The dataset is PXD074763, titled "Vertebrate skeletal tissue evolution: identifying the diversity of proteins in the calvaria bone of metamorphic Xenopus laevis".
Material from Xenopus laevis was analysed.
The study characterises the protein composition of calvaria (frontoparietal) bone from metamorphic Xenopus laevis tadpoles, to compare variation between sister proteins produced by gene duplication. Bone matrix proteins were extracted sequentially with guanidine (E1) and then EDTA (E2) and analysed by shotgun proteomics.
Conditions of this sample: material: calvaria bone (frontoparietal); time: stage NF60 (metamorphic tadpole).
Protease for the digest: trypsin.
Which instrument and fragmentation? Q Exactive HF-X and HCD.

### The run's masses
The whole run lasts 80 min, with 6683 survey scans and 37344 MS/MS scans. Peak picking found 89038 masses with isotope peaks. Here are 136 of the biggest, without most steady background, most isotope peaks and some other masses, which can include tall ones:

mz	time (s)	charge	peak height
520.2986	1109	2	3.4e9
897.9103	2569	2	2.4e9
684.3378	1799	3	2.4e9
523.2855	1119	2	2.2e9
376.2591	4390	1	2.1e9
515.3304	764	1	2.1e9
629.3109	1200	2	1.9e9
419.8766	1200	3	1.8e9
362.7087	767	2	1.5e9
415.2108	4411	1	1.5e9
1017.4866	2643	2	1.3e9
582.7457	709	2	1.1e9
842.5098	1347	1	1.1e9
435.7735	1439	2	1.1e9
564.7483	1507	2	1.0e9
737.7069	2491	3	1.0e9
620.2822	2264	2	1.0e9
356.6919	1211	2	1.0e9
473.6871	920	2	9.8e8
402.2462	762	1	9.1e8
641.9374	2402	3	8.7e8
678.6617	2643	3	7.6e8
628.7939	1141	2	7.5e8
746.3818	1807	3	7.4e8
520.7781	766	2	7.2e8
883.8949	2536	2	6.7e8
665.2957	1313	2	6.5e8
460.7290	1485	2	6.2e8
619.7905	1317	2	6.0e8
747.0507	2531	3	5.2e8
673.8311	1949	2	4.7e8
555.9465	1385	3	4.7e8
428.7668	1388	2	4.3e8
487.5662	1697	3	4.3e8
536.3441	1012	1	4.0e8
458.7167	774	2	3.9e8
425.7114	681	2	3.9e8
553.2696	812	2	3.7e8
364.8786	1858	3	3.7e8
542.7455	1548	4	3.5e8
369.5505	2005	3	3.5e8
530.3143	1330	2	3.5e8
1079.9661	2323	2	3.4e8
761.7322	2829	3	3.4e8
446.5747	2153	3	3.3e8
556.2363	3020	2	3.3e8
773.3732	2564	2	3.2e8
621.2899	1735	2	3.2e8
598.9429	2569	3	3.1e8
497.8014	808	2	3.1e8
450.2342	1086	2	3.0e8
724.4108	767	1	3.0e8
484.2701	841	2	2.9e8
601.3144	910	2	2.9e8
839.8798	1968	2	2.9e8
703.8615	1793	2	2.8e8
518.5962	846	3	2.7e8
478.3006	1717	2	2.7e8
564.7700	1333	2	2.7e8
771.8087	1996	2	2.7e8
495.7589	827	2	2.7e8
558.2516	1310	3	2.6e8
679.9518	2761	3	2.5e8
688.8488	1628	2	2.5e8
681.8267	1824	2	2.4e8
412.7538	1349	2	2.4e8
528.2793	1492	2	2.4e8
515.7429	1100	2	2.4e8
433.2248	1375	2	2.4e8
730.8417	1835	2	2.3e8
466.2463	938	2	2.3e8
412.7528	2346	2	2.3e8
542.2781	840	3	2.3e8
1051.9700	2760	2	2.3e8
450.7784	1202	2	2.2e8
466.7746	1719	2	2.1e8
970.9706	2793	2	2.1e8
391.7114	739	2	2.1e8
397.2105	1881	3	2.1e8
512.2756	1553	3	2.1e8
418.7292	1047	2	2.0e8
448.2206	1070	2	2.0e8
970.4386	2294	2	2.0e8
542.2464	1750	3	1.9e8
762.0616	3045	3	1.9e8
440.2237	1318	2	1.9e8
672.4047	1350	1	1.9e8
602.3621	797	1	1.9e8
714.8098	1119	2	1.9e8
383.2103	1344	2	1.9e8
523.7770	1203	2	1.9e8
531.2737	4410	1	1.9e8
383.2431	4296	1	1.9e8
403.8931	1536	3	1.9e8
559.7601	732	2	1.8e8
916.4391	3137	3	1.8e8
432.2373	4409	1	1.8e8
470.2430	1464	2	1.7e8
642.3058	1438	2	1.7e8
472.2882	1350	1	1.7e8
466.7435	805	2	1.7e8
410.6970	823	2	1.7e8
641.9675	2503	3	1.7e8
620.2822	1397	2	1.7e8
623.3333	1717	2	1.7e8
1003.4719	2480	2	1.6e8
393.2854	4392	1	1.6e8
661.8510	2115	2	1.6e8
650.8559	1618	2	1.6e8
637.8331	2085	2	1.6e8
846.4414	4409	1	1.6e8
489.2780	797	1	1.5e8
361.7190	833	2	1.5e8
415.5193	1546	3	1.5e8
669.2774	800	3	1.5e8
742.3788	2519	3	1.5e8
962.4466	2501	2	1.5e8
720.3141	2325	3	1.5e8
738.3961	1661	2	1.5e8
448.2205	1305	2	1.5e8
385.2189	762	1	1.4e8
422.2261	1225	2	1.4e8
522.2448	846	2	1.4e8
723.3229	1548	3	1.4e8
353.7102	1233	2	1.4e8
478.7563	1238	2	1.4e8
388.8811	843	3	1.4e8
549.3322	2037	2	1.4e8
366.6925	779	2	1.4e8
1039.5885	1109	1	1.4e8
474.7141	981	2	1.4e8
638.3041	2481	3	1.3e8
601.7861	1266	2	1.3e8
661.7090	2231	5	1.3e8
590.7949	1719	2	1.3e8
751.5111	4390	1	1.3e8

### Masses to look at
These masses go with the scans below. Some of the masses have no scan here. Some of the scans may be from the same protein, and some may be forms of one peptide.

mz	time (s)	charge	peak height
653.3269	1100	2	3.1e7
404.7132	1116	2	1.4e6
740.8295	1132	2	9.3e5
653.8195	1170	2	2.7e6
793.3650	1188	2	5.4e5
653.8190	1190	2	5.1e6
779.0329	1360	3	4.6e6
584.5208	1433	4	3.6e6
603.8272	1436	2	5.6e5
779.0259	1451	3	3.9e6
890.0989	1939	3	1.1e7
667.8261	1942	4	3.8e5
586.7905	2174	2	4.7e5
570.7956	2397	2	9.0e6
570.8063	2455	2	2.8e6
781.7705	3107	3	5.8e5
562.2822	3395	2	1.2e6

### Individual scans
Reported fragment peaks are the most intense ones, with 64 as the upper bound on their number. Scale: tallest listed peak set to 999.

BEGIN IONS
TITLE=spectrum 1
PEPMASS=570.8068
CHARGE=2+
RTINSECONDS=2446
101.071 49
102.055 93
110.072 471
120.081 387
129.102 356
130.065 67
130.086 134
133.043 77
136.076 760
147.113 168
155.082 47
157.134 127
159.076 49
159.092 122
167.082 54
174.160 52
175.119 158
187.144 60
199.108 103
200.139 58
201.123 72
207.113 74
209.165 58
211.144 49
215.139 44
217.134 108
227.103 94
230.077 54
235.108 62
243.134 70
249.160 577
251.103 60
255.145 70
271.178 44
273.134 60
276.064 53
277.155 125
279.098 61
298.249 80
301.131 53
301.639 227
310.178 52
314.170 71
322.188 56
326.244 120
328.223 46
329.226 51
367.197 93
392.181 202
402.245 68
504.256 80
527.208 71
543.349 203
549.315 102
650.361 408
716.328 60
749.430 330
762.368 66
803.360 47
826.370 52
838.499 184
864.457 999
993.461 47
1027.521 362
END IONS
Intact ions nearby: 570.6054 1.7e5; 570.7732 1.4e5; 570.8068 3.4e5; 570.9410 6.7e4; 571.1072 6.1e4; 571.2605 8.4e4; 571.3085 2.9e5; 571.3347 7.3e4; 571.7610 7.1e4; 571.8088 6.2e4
Assignment: IYDVTFNIR
ID confidence: confident, 99%
Identified fragments: 864.46 = y7, 136.08 = imm(Y), 249.16 = a2, 650.36 = y5, 120.08 = imm(F), 1027.52 = y8, 749.43 = y6, 392.18 = b3, 175.12 = y1, 277.16 = b2, 549.32 = y4, 201.12 = int. VT, 402.25 = y3, 279.10 = int. YD, 251.10 = int. YD-CO, 271.18 = y2-NH3

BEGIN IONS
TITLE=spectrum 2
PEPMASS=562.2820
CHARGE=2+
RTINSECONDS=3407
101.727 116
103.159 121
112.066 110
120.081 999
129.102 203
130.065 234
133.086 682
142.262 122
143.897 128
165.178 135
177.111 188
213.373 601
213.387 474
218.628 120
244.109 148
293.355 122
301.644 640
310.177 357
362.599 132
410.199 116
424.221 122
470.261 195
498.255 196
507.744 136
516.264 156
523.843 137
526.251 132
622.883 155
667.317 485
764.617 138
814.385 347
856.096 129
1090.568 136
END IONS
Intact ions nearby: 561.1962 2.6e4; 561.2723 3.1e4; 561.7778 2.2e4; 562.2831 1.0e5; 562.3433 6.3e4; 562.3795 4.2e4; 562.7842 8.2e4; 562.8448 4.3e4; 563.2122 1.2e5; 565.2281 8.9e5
Assignment: (-17.03)-QVVFGWNYK
ID confidence: probable, 95%
Identified fragments: 120.08 = imm(F), 667.32 = y5, 310.18 = b3, 814.39 = b7, 129.10 = y1-H2O, 498.26 = y8-NH3++, 424.22 = y3

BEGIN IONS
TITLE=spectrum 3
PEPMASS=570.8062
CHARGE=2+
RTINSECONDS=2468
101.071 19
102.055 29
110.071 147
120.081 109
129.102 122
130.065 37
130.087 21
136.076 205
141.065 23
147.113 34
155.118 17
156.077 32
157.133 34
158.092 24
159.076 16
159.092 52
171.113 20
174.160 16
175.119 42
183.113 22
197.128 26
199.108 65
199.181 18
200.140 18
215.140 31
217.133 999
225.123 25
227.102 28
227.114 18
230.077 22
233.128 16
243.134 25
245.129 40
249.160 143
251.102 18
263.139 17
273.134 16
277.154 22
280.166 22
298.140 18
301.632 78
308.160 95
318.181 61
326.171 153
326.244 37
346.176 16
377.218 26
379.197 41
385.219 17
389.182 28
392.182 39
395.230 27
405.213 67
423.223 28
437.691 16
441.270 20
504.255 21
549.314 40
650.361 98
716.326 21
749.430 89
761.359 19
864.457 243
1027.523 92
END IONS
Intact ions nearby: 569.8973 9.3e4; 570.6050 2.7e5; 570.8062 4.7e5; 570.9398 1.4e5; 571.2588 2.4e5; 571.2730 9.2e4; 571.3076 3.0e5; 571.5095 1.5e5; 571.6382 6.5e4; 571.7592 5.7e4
Same precursor as scan 1 and at about the same time. Shared peaks include that scan's b2, b3, y1, y4, y5, y6, y7 and y8.
Assignment: IYDVTFNIR
ID confidence: confident, 99%
Identified fragments: 864.46 = y7, 136.08 = imm(Y), 249.16 = a2, 120.08 = imm(F), 650.36 = y5, 1027.52 = y8, 749.43 = y6, 175.12 = y1, 549.31 = y4, 392.18 = b3, 158.09 = y1-NH3, 277.15 = b2, 385.22 = y3-NH3

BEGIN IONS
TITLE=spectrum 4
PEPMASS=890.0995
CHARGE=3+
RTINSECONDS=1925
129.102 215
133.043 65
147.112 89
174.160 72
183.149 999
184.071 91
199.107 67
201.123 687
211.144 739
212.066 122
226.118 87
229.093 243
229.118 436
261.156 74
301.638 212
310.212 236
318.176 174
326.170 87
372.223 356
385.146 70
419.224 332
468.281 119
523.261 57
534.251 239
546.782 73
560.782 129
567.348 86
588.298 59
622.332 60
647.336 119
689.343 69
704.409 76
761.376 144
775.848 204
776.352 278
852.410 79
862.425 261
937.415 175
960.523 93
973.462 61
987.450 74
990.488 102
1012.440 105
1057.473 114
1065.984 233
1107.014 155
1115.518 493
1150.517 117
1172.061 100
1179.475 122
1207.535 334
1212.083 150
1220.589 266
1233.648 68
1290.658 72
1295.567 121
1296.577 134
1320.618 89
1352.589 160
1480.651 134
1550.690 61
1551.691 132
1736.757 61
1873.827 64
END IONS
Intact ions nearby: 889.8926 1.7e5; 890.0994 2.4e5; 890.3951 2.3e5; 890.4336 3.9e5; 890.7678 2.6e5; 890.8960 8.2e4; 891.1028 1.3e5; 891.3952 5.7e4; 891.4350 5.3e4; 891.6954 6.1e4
Assignment: VEPIVSAVHQQC(+57.02)LGC(+57.02)QTNLDTGNK
ID confidence: confident, 99%
Identified fragments: 183.15 = int. PI-CO, 211.14 = int. PI, 201.12 = a2, 1115.52 = y20++, 229.12 = b2, 1207.54 = y11, 419.22 = y4, 1220.59 = y22++, 862.43 = y8, 534.25 = y5, 310.21 = int. PIV, 1065.98 = y19++, 129.10 = y1-H2O, 937.42 = y16++, 318.18 = y3, 1107.01 = y20-NH3++, 1212.08 = y22-NH3++, 761.38 = y7, 1480.65 = y13, 647.34 = y6, 468.28 = int. PIVSA, 1150.52 = y10, 1057.47 = y19-NH3++, 990.49 = y9, 1172.06 = y21++, 147.11 = y1, 1320.62 = y12, 326.17 = b3, 567.35 = int. PIVSAV, 261.16 = y2, 133.04 = imm(C(cam)), 1873.83 = y16, 1736.76 = y15, 973.46 = y9-NH3

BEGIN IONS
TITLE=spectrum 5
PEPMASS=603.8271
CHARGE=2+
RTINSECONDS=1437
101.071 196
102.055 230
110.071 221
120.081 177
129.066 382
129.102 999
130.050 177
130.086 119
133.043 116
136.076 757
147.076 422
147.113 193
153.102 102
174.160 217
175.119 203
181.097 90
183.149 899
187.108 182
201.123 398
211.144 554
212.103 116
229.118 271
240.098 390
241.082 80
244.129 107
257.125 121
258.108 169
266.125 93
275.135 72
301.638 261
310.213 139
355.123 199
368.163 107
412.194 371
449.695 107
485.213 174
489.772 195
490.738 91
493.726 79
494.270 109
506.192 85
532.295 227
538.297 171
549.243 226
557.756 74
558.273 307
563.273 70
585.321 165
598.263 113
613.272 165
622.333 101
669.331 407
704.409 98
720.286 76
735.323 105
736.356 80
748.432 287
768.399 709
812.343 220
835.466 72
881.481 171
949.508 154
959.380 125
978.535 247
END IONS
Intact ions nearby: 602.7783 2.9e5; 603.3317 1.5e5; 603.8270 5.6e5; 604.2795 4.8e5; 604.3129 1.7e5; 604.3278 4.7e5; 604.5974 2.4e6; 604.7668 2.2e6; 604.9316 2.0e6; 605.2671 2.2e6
Against scan 4, this peptide measures about 1461.64 Da lighter. Recurring here: scan 4's b2. Moved by the same mass, divided by the ion's charge: that scan's y16 to 412.19 (y3 here), y22++ to 489.77 (y9++ here).
Assignment: VEPIVSAVHQQ
ID confidence: confident, 99%
Identified fragments: 768.40 = y7, 147.08 = y1, 669.33 = y6, 201.12 = a2, 129.07 = y1-H2O, 412.19 = y3, 229.12 = b2, 978.54 = y9, 102.06 = imm(E), 110.07 = imm(H), 101.07 = imm(Q), 489.77 = y9++, 130.05 = y1-NH3, 881.48 = y8, 258.11 = y2-NH3, 310.21 = int. PIV, 257.13 = y2-H2O, 275.14 = y2

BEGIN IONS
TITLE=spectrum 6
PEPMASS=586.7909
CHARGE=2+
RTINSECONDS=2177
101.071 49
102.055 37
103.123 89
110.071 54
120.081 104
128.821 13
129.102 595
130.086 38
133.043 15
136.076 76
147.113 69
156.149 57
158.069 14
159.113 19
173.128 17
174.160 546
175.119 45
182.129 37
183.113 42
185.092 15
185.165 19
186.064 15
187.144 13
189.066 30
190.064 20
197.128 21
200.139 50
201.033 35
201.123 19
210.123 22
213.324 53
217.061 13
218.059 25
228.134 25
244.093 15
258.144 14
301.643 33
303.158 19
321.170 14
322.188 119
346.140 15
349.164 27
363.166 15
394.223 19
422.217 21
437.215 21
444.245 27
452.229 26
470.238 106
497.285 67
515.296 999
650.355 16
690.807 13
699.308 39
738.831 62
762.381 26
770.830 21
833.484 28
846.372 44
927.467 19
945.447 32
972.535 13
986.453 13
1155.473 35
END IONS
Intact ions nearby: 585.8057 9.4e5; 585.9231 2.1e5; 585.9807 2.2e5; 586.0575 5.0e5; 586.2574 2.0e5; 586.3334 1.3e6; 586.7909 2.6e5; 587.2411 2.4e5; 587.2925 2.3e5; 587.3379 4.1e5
Assignment: QVVFGW(+31.99)NYK
ID confidence: unlikely, 35%
Identified fragments: 129.10 = y1-H2O, 120.08 = imm(F), 136.08 = imm(Y), 147.11 = y1, 200.14 = a2, 101.07 = a1, 846.37 = y6, 699.31 = y5, 130.09 = y1-NH3, 945.45 = y7, 228.13 = b2, 210.12 = b2-H2O

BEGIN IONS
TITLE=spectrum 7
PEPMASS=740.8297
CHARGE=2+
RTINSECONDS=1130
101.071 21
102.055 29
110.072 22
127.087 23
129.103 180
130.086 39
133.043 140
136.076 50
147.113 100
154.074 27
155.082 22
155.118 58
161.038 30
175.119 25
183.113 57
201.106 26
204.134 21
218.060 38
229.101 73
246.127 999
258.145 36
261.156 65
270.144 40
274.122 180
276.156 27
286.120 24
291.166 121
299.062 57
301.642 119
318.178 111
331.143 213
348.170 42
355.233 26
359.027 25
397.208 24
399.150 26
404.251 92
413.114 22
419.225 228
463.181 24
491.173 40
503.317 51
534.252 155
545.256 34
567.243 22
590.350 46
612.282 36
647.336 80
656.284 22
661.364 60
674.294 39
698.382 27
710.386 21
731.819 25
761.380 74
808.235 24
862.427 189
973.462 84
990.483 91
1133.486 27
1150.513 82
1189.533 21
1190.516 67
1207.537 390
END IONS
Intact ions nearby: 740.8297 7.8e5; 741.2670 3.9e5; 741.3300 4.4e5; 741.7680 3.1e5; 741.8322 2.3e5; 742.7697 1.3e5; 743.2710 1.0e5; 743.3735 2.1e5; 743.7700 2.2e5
Compared with scan 4, this peptide measures about 1187.63 Da lighter. Shared peaks include that scan's y4, y5, y6, y7, y8, y9, y10 and y11.
Assignment: C(+57.02)LGC(+57.02)QTNLDTGNK
ID confidence: confident, 99%
Identified fragments: 246.13 = a2, 1207.54 = y11, 419.23 = y4, 331.14 = b3, 862.43 = y8, 129.10 = y1-H2O, 274.12 = b2, 534.25 = y5, 133.04 = a1, 318.18 = y3, 147.11 = y1, 990.48 = y9, 973.46 = y9-NH3, 1150.51 = y10, 647.34 = y6, 761.38 = y7, 1190.52 = y11-NH3, 261.16 = y2, 491.17 = b4, 130.09 = y1-NH3, 218.06 = int. GC(+57.02), 1133.49 = y10-NH3, 731.82 = prec-H2O++, 463.18 = a4, 567.24 = y10-NH3++, 1189.53 = y11-H2O, 101.07 = imm(Q)

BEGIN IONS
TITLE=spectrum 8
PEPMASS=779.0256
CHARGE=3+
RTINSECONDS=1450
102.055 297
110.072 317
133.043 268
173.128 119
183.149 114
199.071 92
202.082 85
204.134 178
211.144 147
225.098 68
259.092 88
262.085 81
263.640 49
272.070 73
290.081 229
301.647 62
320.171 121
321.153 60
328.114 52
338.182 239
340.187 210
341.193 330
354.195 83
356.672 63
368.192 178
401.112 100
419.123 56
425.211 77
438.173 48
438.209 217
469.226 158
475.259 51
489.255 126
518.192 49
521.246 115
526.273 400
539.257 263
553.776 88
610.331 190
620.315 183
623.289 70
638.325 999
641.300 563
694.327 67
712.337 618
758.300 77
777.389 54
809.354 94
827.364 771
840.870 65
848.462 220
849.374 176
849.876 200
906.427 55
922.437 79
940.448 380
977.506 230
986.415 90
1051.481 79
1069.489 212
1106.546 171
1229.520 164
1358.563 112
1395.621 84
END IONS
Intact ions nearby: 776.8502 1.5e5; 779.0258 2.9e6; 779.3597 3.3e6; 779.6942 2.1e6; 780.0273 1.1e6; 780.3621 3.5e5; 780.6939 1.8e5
Assignment: SIHSNVPLEEC(+57.02)ELDAN(+0.98)GQHGK
ID confidence: confident, 99%
Identified fragments: 638.33 = b6, 827.36 = y8, 712.34 = y7, 641.30 = y6, 526.27 = y5, 940.45 = y9, 341.19 = y3, 110.07 = imm(H), 102.06 = imm(E), 133.04 = imm(C(cam)), 539.26 = b5, 338.18 = b3, 977.51 = b9, 290.08 = int. EC(+57.02), 848.46 = b8, 438.21 = int. HSNV, 1069.49 = y10, 340.19 = int. PLE, 849.88 = y15++ isotope, 610.33 = a6, 620.32 = b6-H2O, 368.19 = b7++, 204.13 = y2, 849.37 = y15++, 1106.55 = b10, 1229.52 = y11, 469.23 = int. PLEE, 211.14 = int. PL, 489.26 = b9++, 320.17 = b3-H2O, 173.13 = a2, 521.25 = b5-H2O, 183.15 = int. PL-CO, 1358.56 = y12, 401.11 = int. EEC(+57.02)-H2O, 809.35 = y8-H2O, 259.09 = int. EE, 553.78 = b10++, 202.08 = int. SN, 1395.62 = b12, 262.09 = int. EC(+57.02)-CO, 1051.48 = y10-H2O, 922.44 = y9-H2O, 425.21 = b4, 758.30 = int. PLEEC(+57.02)E, 272.07 = int. EC(+57.02)-H2O, 225.10 = int. HS, 356.67 = y7++, 321.15 = y6++, 419.12 = int. EEC(+57.02), 263.64 = y5++, 518.19 = int. C(+57.02)ELD, 438.17 = int. N(+0.98)GQH

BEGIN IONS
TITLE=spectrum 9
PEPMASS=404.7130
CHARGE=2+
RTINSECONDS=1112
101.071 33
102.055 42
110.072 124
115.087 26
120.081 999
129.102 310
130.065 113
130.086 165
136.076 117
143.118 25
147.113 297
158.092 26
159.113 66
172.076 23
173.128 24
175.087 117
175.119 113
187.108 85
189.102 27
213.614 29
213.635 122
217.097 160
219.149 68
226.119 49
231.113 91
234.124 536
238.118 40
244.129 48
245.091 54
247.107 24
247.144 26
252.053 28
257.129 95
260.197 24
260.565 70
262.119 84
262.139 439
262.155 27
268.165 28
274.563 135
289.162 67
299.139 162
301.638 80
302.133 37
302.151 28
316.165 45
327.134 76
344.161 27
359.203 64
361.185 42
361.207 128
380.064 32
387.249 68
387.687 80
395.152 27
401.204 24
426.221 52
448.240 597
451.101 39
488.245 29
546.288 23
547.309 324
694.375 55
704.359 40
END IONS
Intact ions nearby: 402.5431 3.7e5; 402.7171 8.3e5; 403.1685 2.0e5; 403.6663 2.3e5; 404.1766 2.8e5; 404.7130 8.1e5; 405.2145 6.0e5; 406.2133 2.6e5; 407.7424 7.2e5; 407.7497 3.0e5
Assignment: NFVSVDK
ID confidence: confident, 99%
Identified fragments: 120.08 = imm(F), 448.24 = y4, 234.12 = a2, 262.14 = y2, 547.31 = y5, 129.10 = y1-H2O, 147.11 = y1, 130.09 = y1-NH3, 361.21 = y3, 187.11 = int. VS, 262.12 = b2, 219.15 = int. FV-CO, 159.11 = int. VS-CO, 694.38 = y6, 245.09 = b2-NH3, 244.13 = y2-H2O, 361.19 = b3, 302.13 = int. SVD, 344.16 = b3-NH3, 247.14 = int. FV, 401.20 = int. VSVD

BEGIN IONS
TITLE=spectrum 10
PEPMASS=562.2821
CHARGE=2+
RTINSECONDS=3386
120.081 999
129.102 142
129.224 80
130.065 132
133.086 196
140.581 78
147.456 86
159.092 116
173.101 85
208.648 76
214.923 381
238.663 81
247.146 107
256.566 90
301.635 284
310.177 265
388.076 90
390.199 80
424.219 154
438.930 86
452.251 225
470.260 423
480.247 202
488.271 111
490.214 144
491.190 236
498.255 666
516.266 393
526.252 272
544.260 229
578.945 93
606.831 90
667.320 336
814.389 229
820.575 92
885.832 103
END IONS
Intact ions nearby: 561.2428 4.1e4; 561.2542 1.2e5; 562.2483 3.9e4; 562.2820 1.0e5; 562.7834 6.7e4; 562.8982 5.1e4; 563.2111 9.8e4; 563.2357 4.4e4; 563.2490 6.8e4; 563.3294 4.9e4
The same precursor as scan 2 and at about the same time. The peaks in common include that scan's b3, b7, y3 and y5.
Assignment: (-17.03)-QVVFGWNYK
ID confidence: probable, 95%
Identified fragments: 120.08 = imm(F), 498.26 = y8-NH3++, 667.32 = y5, 310.18 = b3, 814.39 = b7, 424.22 = y3, 129.10 = y1-H2O, 159.09 = imm(W)

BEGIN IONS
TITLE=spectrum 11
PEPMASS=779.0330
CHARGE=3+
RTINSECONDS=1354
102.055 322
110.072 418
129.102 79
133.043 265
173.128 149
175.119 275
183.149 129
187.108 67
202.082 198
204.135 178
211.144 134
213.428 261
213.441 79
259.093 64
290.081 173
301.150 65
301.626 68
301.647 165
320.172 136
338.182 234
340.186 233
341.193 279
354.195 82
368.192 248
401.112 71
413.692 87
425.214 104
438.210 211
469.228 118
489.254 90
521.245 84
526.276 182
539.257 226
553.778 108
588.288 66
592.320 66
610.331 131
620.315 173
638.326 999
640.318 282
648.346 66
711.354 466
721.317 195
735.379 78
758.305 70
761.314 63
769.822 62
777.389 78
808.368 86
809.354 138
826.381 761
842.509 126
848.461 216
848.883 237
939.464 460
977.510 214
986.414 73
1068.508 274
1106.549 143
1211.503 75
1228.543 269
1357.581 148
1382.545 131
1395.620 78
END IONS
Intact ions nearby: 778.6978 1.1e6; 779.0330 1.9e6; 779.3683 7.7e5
Assignment: SIHSNVPLEEC(+57.02)ELDANGQHGK as its M+1 isotope
ID confidence: confident, 99%
Identified fragments: 638.33 = b6, 826.38 = y8, 711.35 = y7, 939.46 = y9, 110.07 = imm(H), 102.06 = imm(E), 640.32 = y6, 341.19 = y3, 1068.51 = y10, 1228.54 = y11, 133.04 = imm(C(cam)), 368.19 = b7++, 848.88 = y15++, 338.18 = b3, 340.19 = int. PLE, 539.26 = b5, 848.46 = b8, 977.51 = b9, 438.21 = int. HSNV, 202.08 = int. SN, 526.28 = y5, 204.14 = y2, 620.32 = b6-H2O, 290.08 = int. EC(+57.02), 173.13 = a2, 1357.58 = y12, 1106.55 = b10, 809.35 = y8-NH3, 320.17 = b3-H2O, 211.14 = int. PL, 610.33 = a6, 183.15 = int. PL-CO, 469.23 = int. PLEE, 553.78 = b10++, 425.21 = b4, 489.25 = b9++, 413.69 = y8++, 808.37 = y8-H2O, 521.25 = b5-H2O, 129.10 = y1-H2O, 735.38 = b7, 1395.62 = b12, 1211.50 = y11-NH3, 758.31 = int. PLEEC(+57.02)E, 187.11 = y2-NH3, 301.15 = int. SNV, 259.09 = int. EE

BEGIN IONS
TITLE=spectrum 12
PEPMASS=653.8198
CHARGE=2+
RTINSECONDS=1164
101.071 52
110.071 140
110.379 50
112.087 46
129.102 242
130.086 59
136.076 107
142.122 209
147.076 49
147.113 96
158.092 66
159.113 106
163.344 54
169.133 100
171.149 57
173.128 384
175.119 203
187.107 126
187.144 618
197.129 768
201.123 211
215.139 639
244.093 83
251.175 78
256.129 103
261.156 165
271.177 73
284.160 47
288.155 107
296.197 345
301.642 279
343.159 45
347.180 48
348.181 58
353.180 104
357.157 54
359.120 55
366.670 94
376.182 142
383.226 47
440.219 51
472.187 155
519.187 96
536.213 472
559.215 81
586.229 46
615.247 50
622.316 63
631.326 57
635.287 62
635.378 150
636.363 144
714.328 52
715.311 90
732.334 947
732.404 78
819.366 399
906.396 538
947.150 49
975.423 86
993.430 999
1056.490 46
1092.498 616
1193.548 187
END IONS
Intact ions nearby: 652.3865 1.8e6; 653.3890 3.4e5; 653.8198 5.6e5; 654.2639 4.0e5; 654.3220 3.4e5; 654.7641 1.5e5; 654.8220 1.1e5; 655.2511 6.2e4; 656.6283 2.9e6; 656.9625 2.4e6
Assignment: ITVSSSPVC(+57.02)N(+0.98)NK
ID confidence: probable, 90%
Other candidates: ITVSSSPVC(+57.02)NN(+0.98)K (unlikely, 10%)
The doubt is over which residue is modified.
Identified fragments (best match): 993.43 = y9, 732.33 = y6, 197.13 = b2-H2O, 215.14 = b2, 187.14 = a2, 1092.50 = y10, 906.40 = y8, 536.21 = y4, 819.37 = y7, 173.13 = int. TV-CO, 296.20 = b3-H2O, 129.10 = y1-H2O, 201.12 = int. TV, 1193.55 = y11, 261.16 = y2, 472.19 = int. PVC(+57.02)N(+0.98), 376.18 = y3, 187.11 = int. VS, 288.16 = int. TVS, 159.11 = int. VS-CO, 147.11 = y1, 519.19 = y4-NH3, 366.67 = y6++, 715.31 = y6-NH3, 975.42 = y9-H2O, 635.29 = y5, 130.09 = y1-NH3, 357.16 = int. PVC(+57.02), 383.23 = b4-H2O, 284.16 = int. SPV, 586.23 = int. PVC(+57.02)N(+0.98)N

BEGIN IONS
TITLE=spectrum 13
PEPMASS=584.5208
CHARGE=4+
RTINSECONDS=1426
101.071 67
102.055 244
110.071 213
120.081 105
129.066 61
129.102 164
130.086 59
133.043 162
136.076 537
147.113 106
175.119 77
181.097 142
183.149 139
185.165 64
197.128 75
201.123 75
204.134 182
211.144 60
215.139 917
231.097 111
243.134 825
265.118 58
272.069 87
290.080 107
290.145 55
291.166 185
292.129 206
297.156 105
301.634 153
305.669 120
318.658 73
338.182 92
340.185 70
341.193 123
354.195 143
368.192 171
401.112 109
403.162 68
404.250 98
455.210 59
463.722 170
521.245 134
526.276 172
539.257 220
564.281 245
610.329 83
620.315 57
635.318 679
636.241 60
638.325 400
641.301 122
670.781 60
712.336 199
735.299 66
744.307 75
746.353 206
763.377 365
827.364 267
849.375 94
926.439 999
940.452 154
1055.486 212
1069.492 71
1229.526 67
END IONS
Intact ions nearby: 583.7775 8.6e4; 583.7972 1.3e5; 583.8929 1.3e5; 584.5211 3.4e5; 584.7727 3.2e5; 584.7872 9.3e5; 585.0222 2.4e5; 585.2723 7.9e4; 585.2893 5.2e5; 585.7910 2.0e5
Same neutral mass as scan 8, at another charge and at about the same time. Recurring here: scan 8's y5, y6, y7, y8, y9, y10, y11 and y15++.
Assignment: SIHSNVPLEEC(+57.02)ELDAN(+0.98)GQHGK
ID confidence: confident, 99%
Identified fragments: 638.33 = b6, 827.36 = y8, 102.06 = imm(E), 539.26 = b5, 110.07 = imm(H), 712.34 = y7, 204.13 = y2, 526.28 = y5, 368.19 = b7++, 129.10 = y1-H2O, 133.04 = imm(C(cam)), 940.45 = y9, 521.25 = b5-H2O, 341.19 = y3, 641.30 = y6, 147.11 = y1, 849.38 = y15++, 338.18 = b3, 610.33 = a6, 744.31 = y13++, 201.12 = b2, 1069.49 = y10, 340.19 = int. PLE, 403.16 = int. C(+57.02)EL, 101.07 = imm(Q), 1229.53 = y11, 735.30 = y13-H2O++, 670.78 = y12-H2O++, 130.09 = y1-NH3, 620.32 = b6-H2O

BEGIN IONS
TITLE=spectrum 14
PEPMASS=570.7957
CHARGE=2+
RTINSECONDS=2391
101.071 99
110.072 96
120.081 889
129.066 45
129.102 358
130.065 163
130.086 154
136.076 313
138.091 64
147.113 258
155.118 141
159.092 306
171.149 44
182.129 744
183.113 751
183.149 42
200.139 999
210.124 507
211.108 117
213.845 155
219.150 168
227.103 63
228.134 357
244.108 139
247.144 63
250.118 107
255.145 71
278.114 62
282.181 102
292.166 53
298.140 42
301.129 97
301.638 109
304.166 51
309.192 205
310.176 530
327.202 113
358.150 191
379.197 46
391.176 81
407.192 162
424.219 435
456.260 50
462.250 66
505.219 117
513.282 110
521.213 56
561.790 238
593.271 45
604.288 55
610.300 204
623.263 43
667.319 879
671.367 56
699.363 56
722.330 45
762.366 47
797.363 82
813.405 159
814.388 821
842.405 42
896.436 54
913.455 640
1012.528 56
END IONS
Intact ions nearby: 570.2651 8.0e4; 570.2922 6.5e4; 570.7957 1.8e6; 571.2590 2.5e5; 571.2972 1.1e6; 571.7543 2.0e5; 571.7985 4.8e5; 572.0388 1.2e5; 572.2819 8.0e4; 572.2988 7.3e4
Relative to scan 10, this peptide measures about 17.03 Da heavier. The peaks in common include that scan's y3 and y5. Moved by the same mass: scan 10's b3 to 327.20.
Assignment: QVVFGWNYK
ID confidence: confident, 99%
Identified fragments: 200.14 = a2, 120.08 = imm(F), 667.32 = y5, 814.39 = y6, 913.46 = y7, 310.18 = y2, 210.12 = b2-H2O, 424.22 = y3, 129.10 = y1-H2O, 228.13 = b2, 136.08 = imm(Y), 159.09 = imm(W), 147.11 = y1, 561.79 = prec-H2O++, 309.19 = b3-H2O, 610.30 = y4, 358.15 = int. GWN, 219.15 = int. VF-CO, 407.19 = y3-NH3, 813.41 = b7-H2O, 130.09 = y1-NH3, 244.11 = int. GW, 211.11 = b2-NH3, 505.22 = int. FGWN, 327.20 = b3, 513.28 = b5-H2O, 250.12 = int. NY-CO, 101.07 = a1, 301.13 = int. WN, 797.36 = y6-NH3, 391.18 = int. FGW, 247.14 = int. VF, 278.11 = int. NY, 1012.53 = y8, 521.21 = int. GWNY, 699.36 = b6-H2O, 896.44 = y7-NH3, 292.17 = y2-H2O, 304.17 = int. VFG, 456.26 = b4-H2O, 593.27 = y4-NH3

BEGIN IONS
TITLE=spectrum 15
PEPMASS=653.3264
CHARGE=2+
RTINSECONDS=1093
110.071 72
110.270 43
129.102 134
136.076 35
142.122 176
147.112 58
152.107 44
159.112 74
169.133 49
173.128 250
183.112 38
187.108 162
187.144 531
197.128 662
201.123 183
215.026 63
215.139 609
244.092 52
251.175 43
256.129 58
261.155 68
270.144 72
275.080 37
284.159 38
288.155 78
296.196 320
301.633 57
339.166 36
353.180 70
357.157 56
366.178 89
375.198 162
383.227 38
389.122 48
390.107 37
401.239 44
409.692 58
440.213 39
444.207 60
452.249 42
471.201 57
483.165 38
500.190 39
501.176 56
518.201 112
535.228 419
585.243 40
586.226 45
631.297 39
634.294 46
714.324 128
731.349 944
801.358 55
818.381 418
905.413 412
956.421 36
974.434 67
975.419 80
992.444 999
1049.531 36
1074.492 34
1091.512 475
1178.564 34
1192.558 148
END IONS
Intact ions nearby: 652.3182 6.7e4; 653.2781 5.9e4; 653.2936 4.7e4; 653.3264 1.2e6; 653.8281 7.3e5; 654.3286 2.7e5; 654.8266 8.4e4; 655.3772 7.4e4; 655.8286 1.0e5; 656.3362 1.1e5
Against scan 12, this peptide measures about 0.99 Da lighter. The peaks in common include scan 12's b2, y1 and y2. Moved by the same mass, divided by the ion's charge: scan 12's y3 to 375.20, y4 to 535.23, y5 to 634.29, y6 to 731.35, y6++ to 366.18.
Assignment: ITVSSSPVC(+57.02)NNK
ID confidence: confident, 99%
Identified fragments: 992.44 = y9, 731.35 = y6, 197.13 = b2-H2O, 215.14 = b2, 187.14 = a2, 1091.51 = y10, 535.23 = y4, 818.38 = y7, 905.41 = y8, 296.20 = b3-H2O, 173.13 = int. TV-CO, 201.12 = int. TV, 375.20 = y3, 187.11 = int. VS, 1192.56 = y11, 129.10 = y1-H2O, 714.32 = y6-NH3, 518.20 = y4-NH3, 366.18 = y6++, 975.42 = y9-NH3, 288.16 = int. TVS, 159.11 = int. VS-CO, 270.14 = int. TVS-H2O, 261.16 = y2, 974.43 = y9-H2O, 444.21 = y8-H2O++, 409.69 = y7++, 147.11 = y1, 471.20 = int. PVC(+57.02)N, 357.16 = int. PVC(+57.02), 801.36 = y7-NH3, 389.12 = int. C(+57.02)NN, 634.29 = y5, 401.24 = b4, 585.24 = int. PVC(+57.02)NN, 383.23 = b4-H2O, 284.16 = int. SPV, 183.11 = int. TV-H2O, 275.08 = int. C(+57.02)N, 1074.49 = y10-NH3

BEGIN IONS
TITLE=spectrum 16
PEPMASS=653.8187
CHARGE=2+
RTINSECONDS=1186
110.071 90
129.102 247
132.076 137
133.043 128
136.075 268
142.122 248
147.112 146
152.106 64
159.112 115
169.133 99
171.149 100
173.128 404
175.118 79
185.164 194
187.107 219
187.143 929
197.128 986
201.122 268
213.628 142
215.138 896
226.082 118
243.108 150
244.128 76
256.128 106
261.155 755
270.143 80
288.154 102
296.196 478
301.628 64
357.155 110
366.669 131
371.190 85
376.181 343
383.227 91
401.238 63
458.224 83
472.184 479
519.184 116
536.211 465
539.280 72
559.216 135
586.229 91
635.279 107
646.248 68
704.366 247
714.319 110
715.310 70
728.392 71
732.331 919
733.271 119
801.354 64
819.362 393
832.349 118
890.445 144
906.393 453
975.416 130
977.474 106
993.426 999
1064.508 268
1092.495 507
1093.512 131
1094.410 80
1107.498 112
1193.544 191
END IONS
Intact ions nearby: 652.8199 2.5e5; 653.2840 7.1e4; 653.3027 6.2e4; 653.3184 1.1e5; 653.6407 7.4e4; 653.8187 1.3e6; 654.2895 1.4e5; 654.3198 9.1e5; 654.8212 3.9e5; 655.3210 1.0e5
The same precursor as scan 12 and at about the same time. The peaks in common include scan 12's y5, y6, y6++, y7, y8, y9, y10 and y11.
Assignment: ITVSSSPVC(+57.02)N(+0.98)NK
ID confidence: probable, 95%
Identified fragments: 993.43 = y9, 197.13 = b2-H2O, 187.14 = a2, 732.33 = y6, 215.14 = b2, 261.16 = y2, 1092.50 = y10, 472.18 = int. PVC(+57.02)N(+0.98), 296.20 = b3-H2O, 536.21 = y4, 906.39 = y8, 173.13 = int. TV-CO, 819.36 = y7, 376.18 = y3, 201.12 = int. TV, 129.10 = y1-H2O, 187.11 = int. VS, 1193.54 = y11, 147.11 = y1, 366.67 = y6++, 975.42 = y9-H2O, 133.04 = imm(C(cam)), 519.18 = y4-NH3, 159.11 = int. VS-CO, 357.16 = int. PVC(+57.02), 635.28 = y5, 288.15 = int. TVS, 383.23 = b4-H2O, 586.23 = int. PVC(+57.02)N(+0.98)N, 371.19 = int. SSPV, 270.14 = int. TVS-H2O, 244.13 = y2-NH3, 715.31 = y6-NH3, 801.35 = y7-H2O, 401.24 = b4

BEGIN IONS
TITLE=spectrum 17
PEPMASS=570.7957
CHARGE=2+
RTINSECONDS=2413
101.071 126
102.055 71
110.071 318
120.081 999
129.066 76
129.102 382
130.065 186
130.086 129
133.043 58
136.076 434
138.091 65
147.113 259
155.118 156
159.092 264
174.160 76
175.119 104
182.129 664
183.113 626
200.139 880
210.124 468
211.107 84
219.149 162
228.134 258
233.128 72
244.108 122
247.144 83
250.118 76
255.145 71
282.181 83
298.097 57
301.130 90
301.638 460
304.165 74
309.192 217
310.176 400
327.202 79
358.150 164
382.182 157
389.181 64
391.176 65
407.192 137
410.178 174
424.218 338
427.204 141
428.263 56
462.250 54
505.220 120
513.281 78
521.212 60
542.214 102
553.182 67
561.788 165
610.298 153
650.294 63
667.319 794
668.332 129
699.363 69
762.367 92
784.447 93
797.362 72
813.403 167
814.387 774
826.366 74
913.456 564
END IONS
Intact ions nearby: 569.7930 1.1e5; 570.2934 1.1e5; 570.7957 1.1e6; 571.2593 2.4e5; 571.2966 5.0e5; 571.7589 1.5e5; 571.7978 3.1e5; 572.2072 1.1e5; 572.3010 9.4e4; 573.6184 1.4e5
The same precursor as scan 14 and at about the same time. Recurring here: scan 14's b3, y1, y2, y3, y4, y5, y6 and y7.
Assignment: QVVFGWNYK
ID confidence: confident, 99%
Identified fragments: 120.08 = imm(F), 200.14 = a2, 667.32 = y5, 814.39 = y6, 913.46 = y7, 210.12 = b2-H2O, 136.08 = imm(Y), 310.18 = y2, 129.10 = y1-H2O, 424.22 = y3, 159.09 = imm(W), 147.11 = y1, 228.13 = b2, 309.19 = b3-H2O, 813.40 = b7-H2O, 561.79 = prec-H2O++, 358.15 = int. GWN, 219.15 = int. VF-CO, 610.30 = y4, 407.19 = y3-NH3, 130.09 = y1-NH3, 101.07 = a1, 244.11 = int. GW, 505.22 = int. FGWN, 301.13 = int. WN, 211.11 = b2-NH3, 247.14 = int. VF, 327.20 = b3, 513.28 = b5-H2O, 304.17 = int. VFG, 797.36 = y6-NH3, 699.36 = b6-H2O, 391.18 = int. FGW, 650.29 = y5-NH3, 521.21 = int. GWNY

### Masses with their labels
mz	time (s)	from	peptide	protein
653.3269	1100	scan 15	ITVSSSPVC(+57.02)NNK	kng1.L
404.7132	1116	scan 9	NFVSVDK	kng1.L
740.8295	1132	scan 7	C(+57.02)LGC(+57.02)QTNLDTGNK	kng1.L
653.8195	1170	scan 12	ITVSSSPVC(+57.02)N(+0.98)NK (site uncertain)	kng1.L
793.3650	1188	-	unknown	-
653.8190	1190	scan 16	ITVSSSPVC(+57.02)N(+0.98)NK	kng1.L
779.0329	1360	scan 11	SIHSNVPLEEC(+57.02)ELDANGQHGK as its M+1 isotope	kng1.L
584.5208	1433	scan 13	SIHSNVPLEEC(+57.02)ELDAN(+0.98)GQHGK	kng1.L
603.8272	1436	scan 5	VEPIVSAVHQQ	kng1.L
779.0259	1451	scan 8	SIHSNVPLEEC(+57.02)ELDAN(+0.98)GQHGK	kng1.L
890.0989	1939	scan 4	VEPIVSAVHQQC(+57.02)LGC(+57.02)QTNLDTGNK	kng1.L
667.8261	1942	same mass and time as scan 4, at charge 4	VEPIVSAVHQQC(+57.02)LGC(+57.02)QTNLDTGNK	kng1.L
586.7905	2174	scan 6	QVVFGW(+31.99)NYK (only a guess)	kng1.L, if the peptide is right
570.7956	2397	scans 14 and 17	QVVFGWNYK	kng1.L
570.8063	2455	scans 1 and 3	IYDVTFNIR	kng1.L
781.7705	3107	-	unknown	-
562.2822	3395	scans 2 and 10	(-17.03)-QVVFGWNYK	kng1.L

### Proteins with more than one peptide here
- Scans 1, 2, 3, 4, 5, 7, 8, 9, 10, 11, 12, 13, 14, 15, 16 and 17: 8 peptides of Kininogen 1 L homeolog precursor (kng1.L, Q5XKA7). These scans cover residues 131-154, 188-196, 209-229, 292-298, 308-316 and 354-365 of its 586 residues. Scan 6 may belong here too.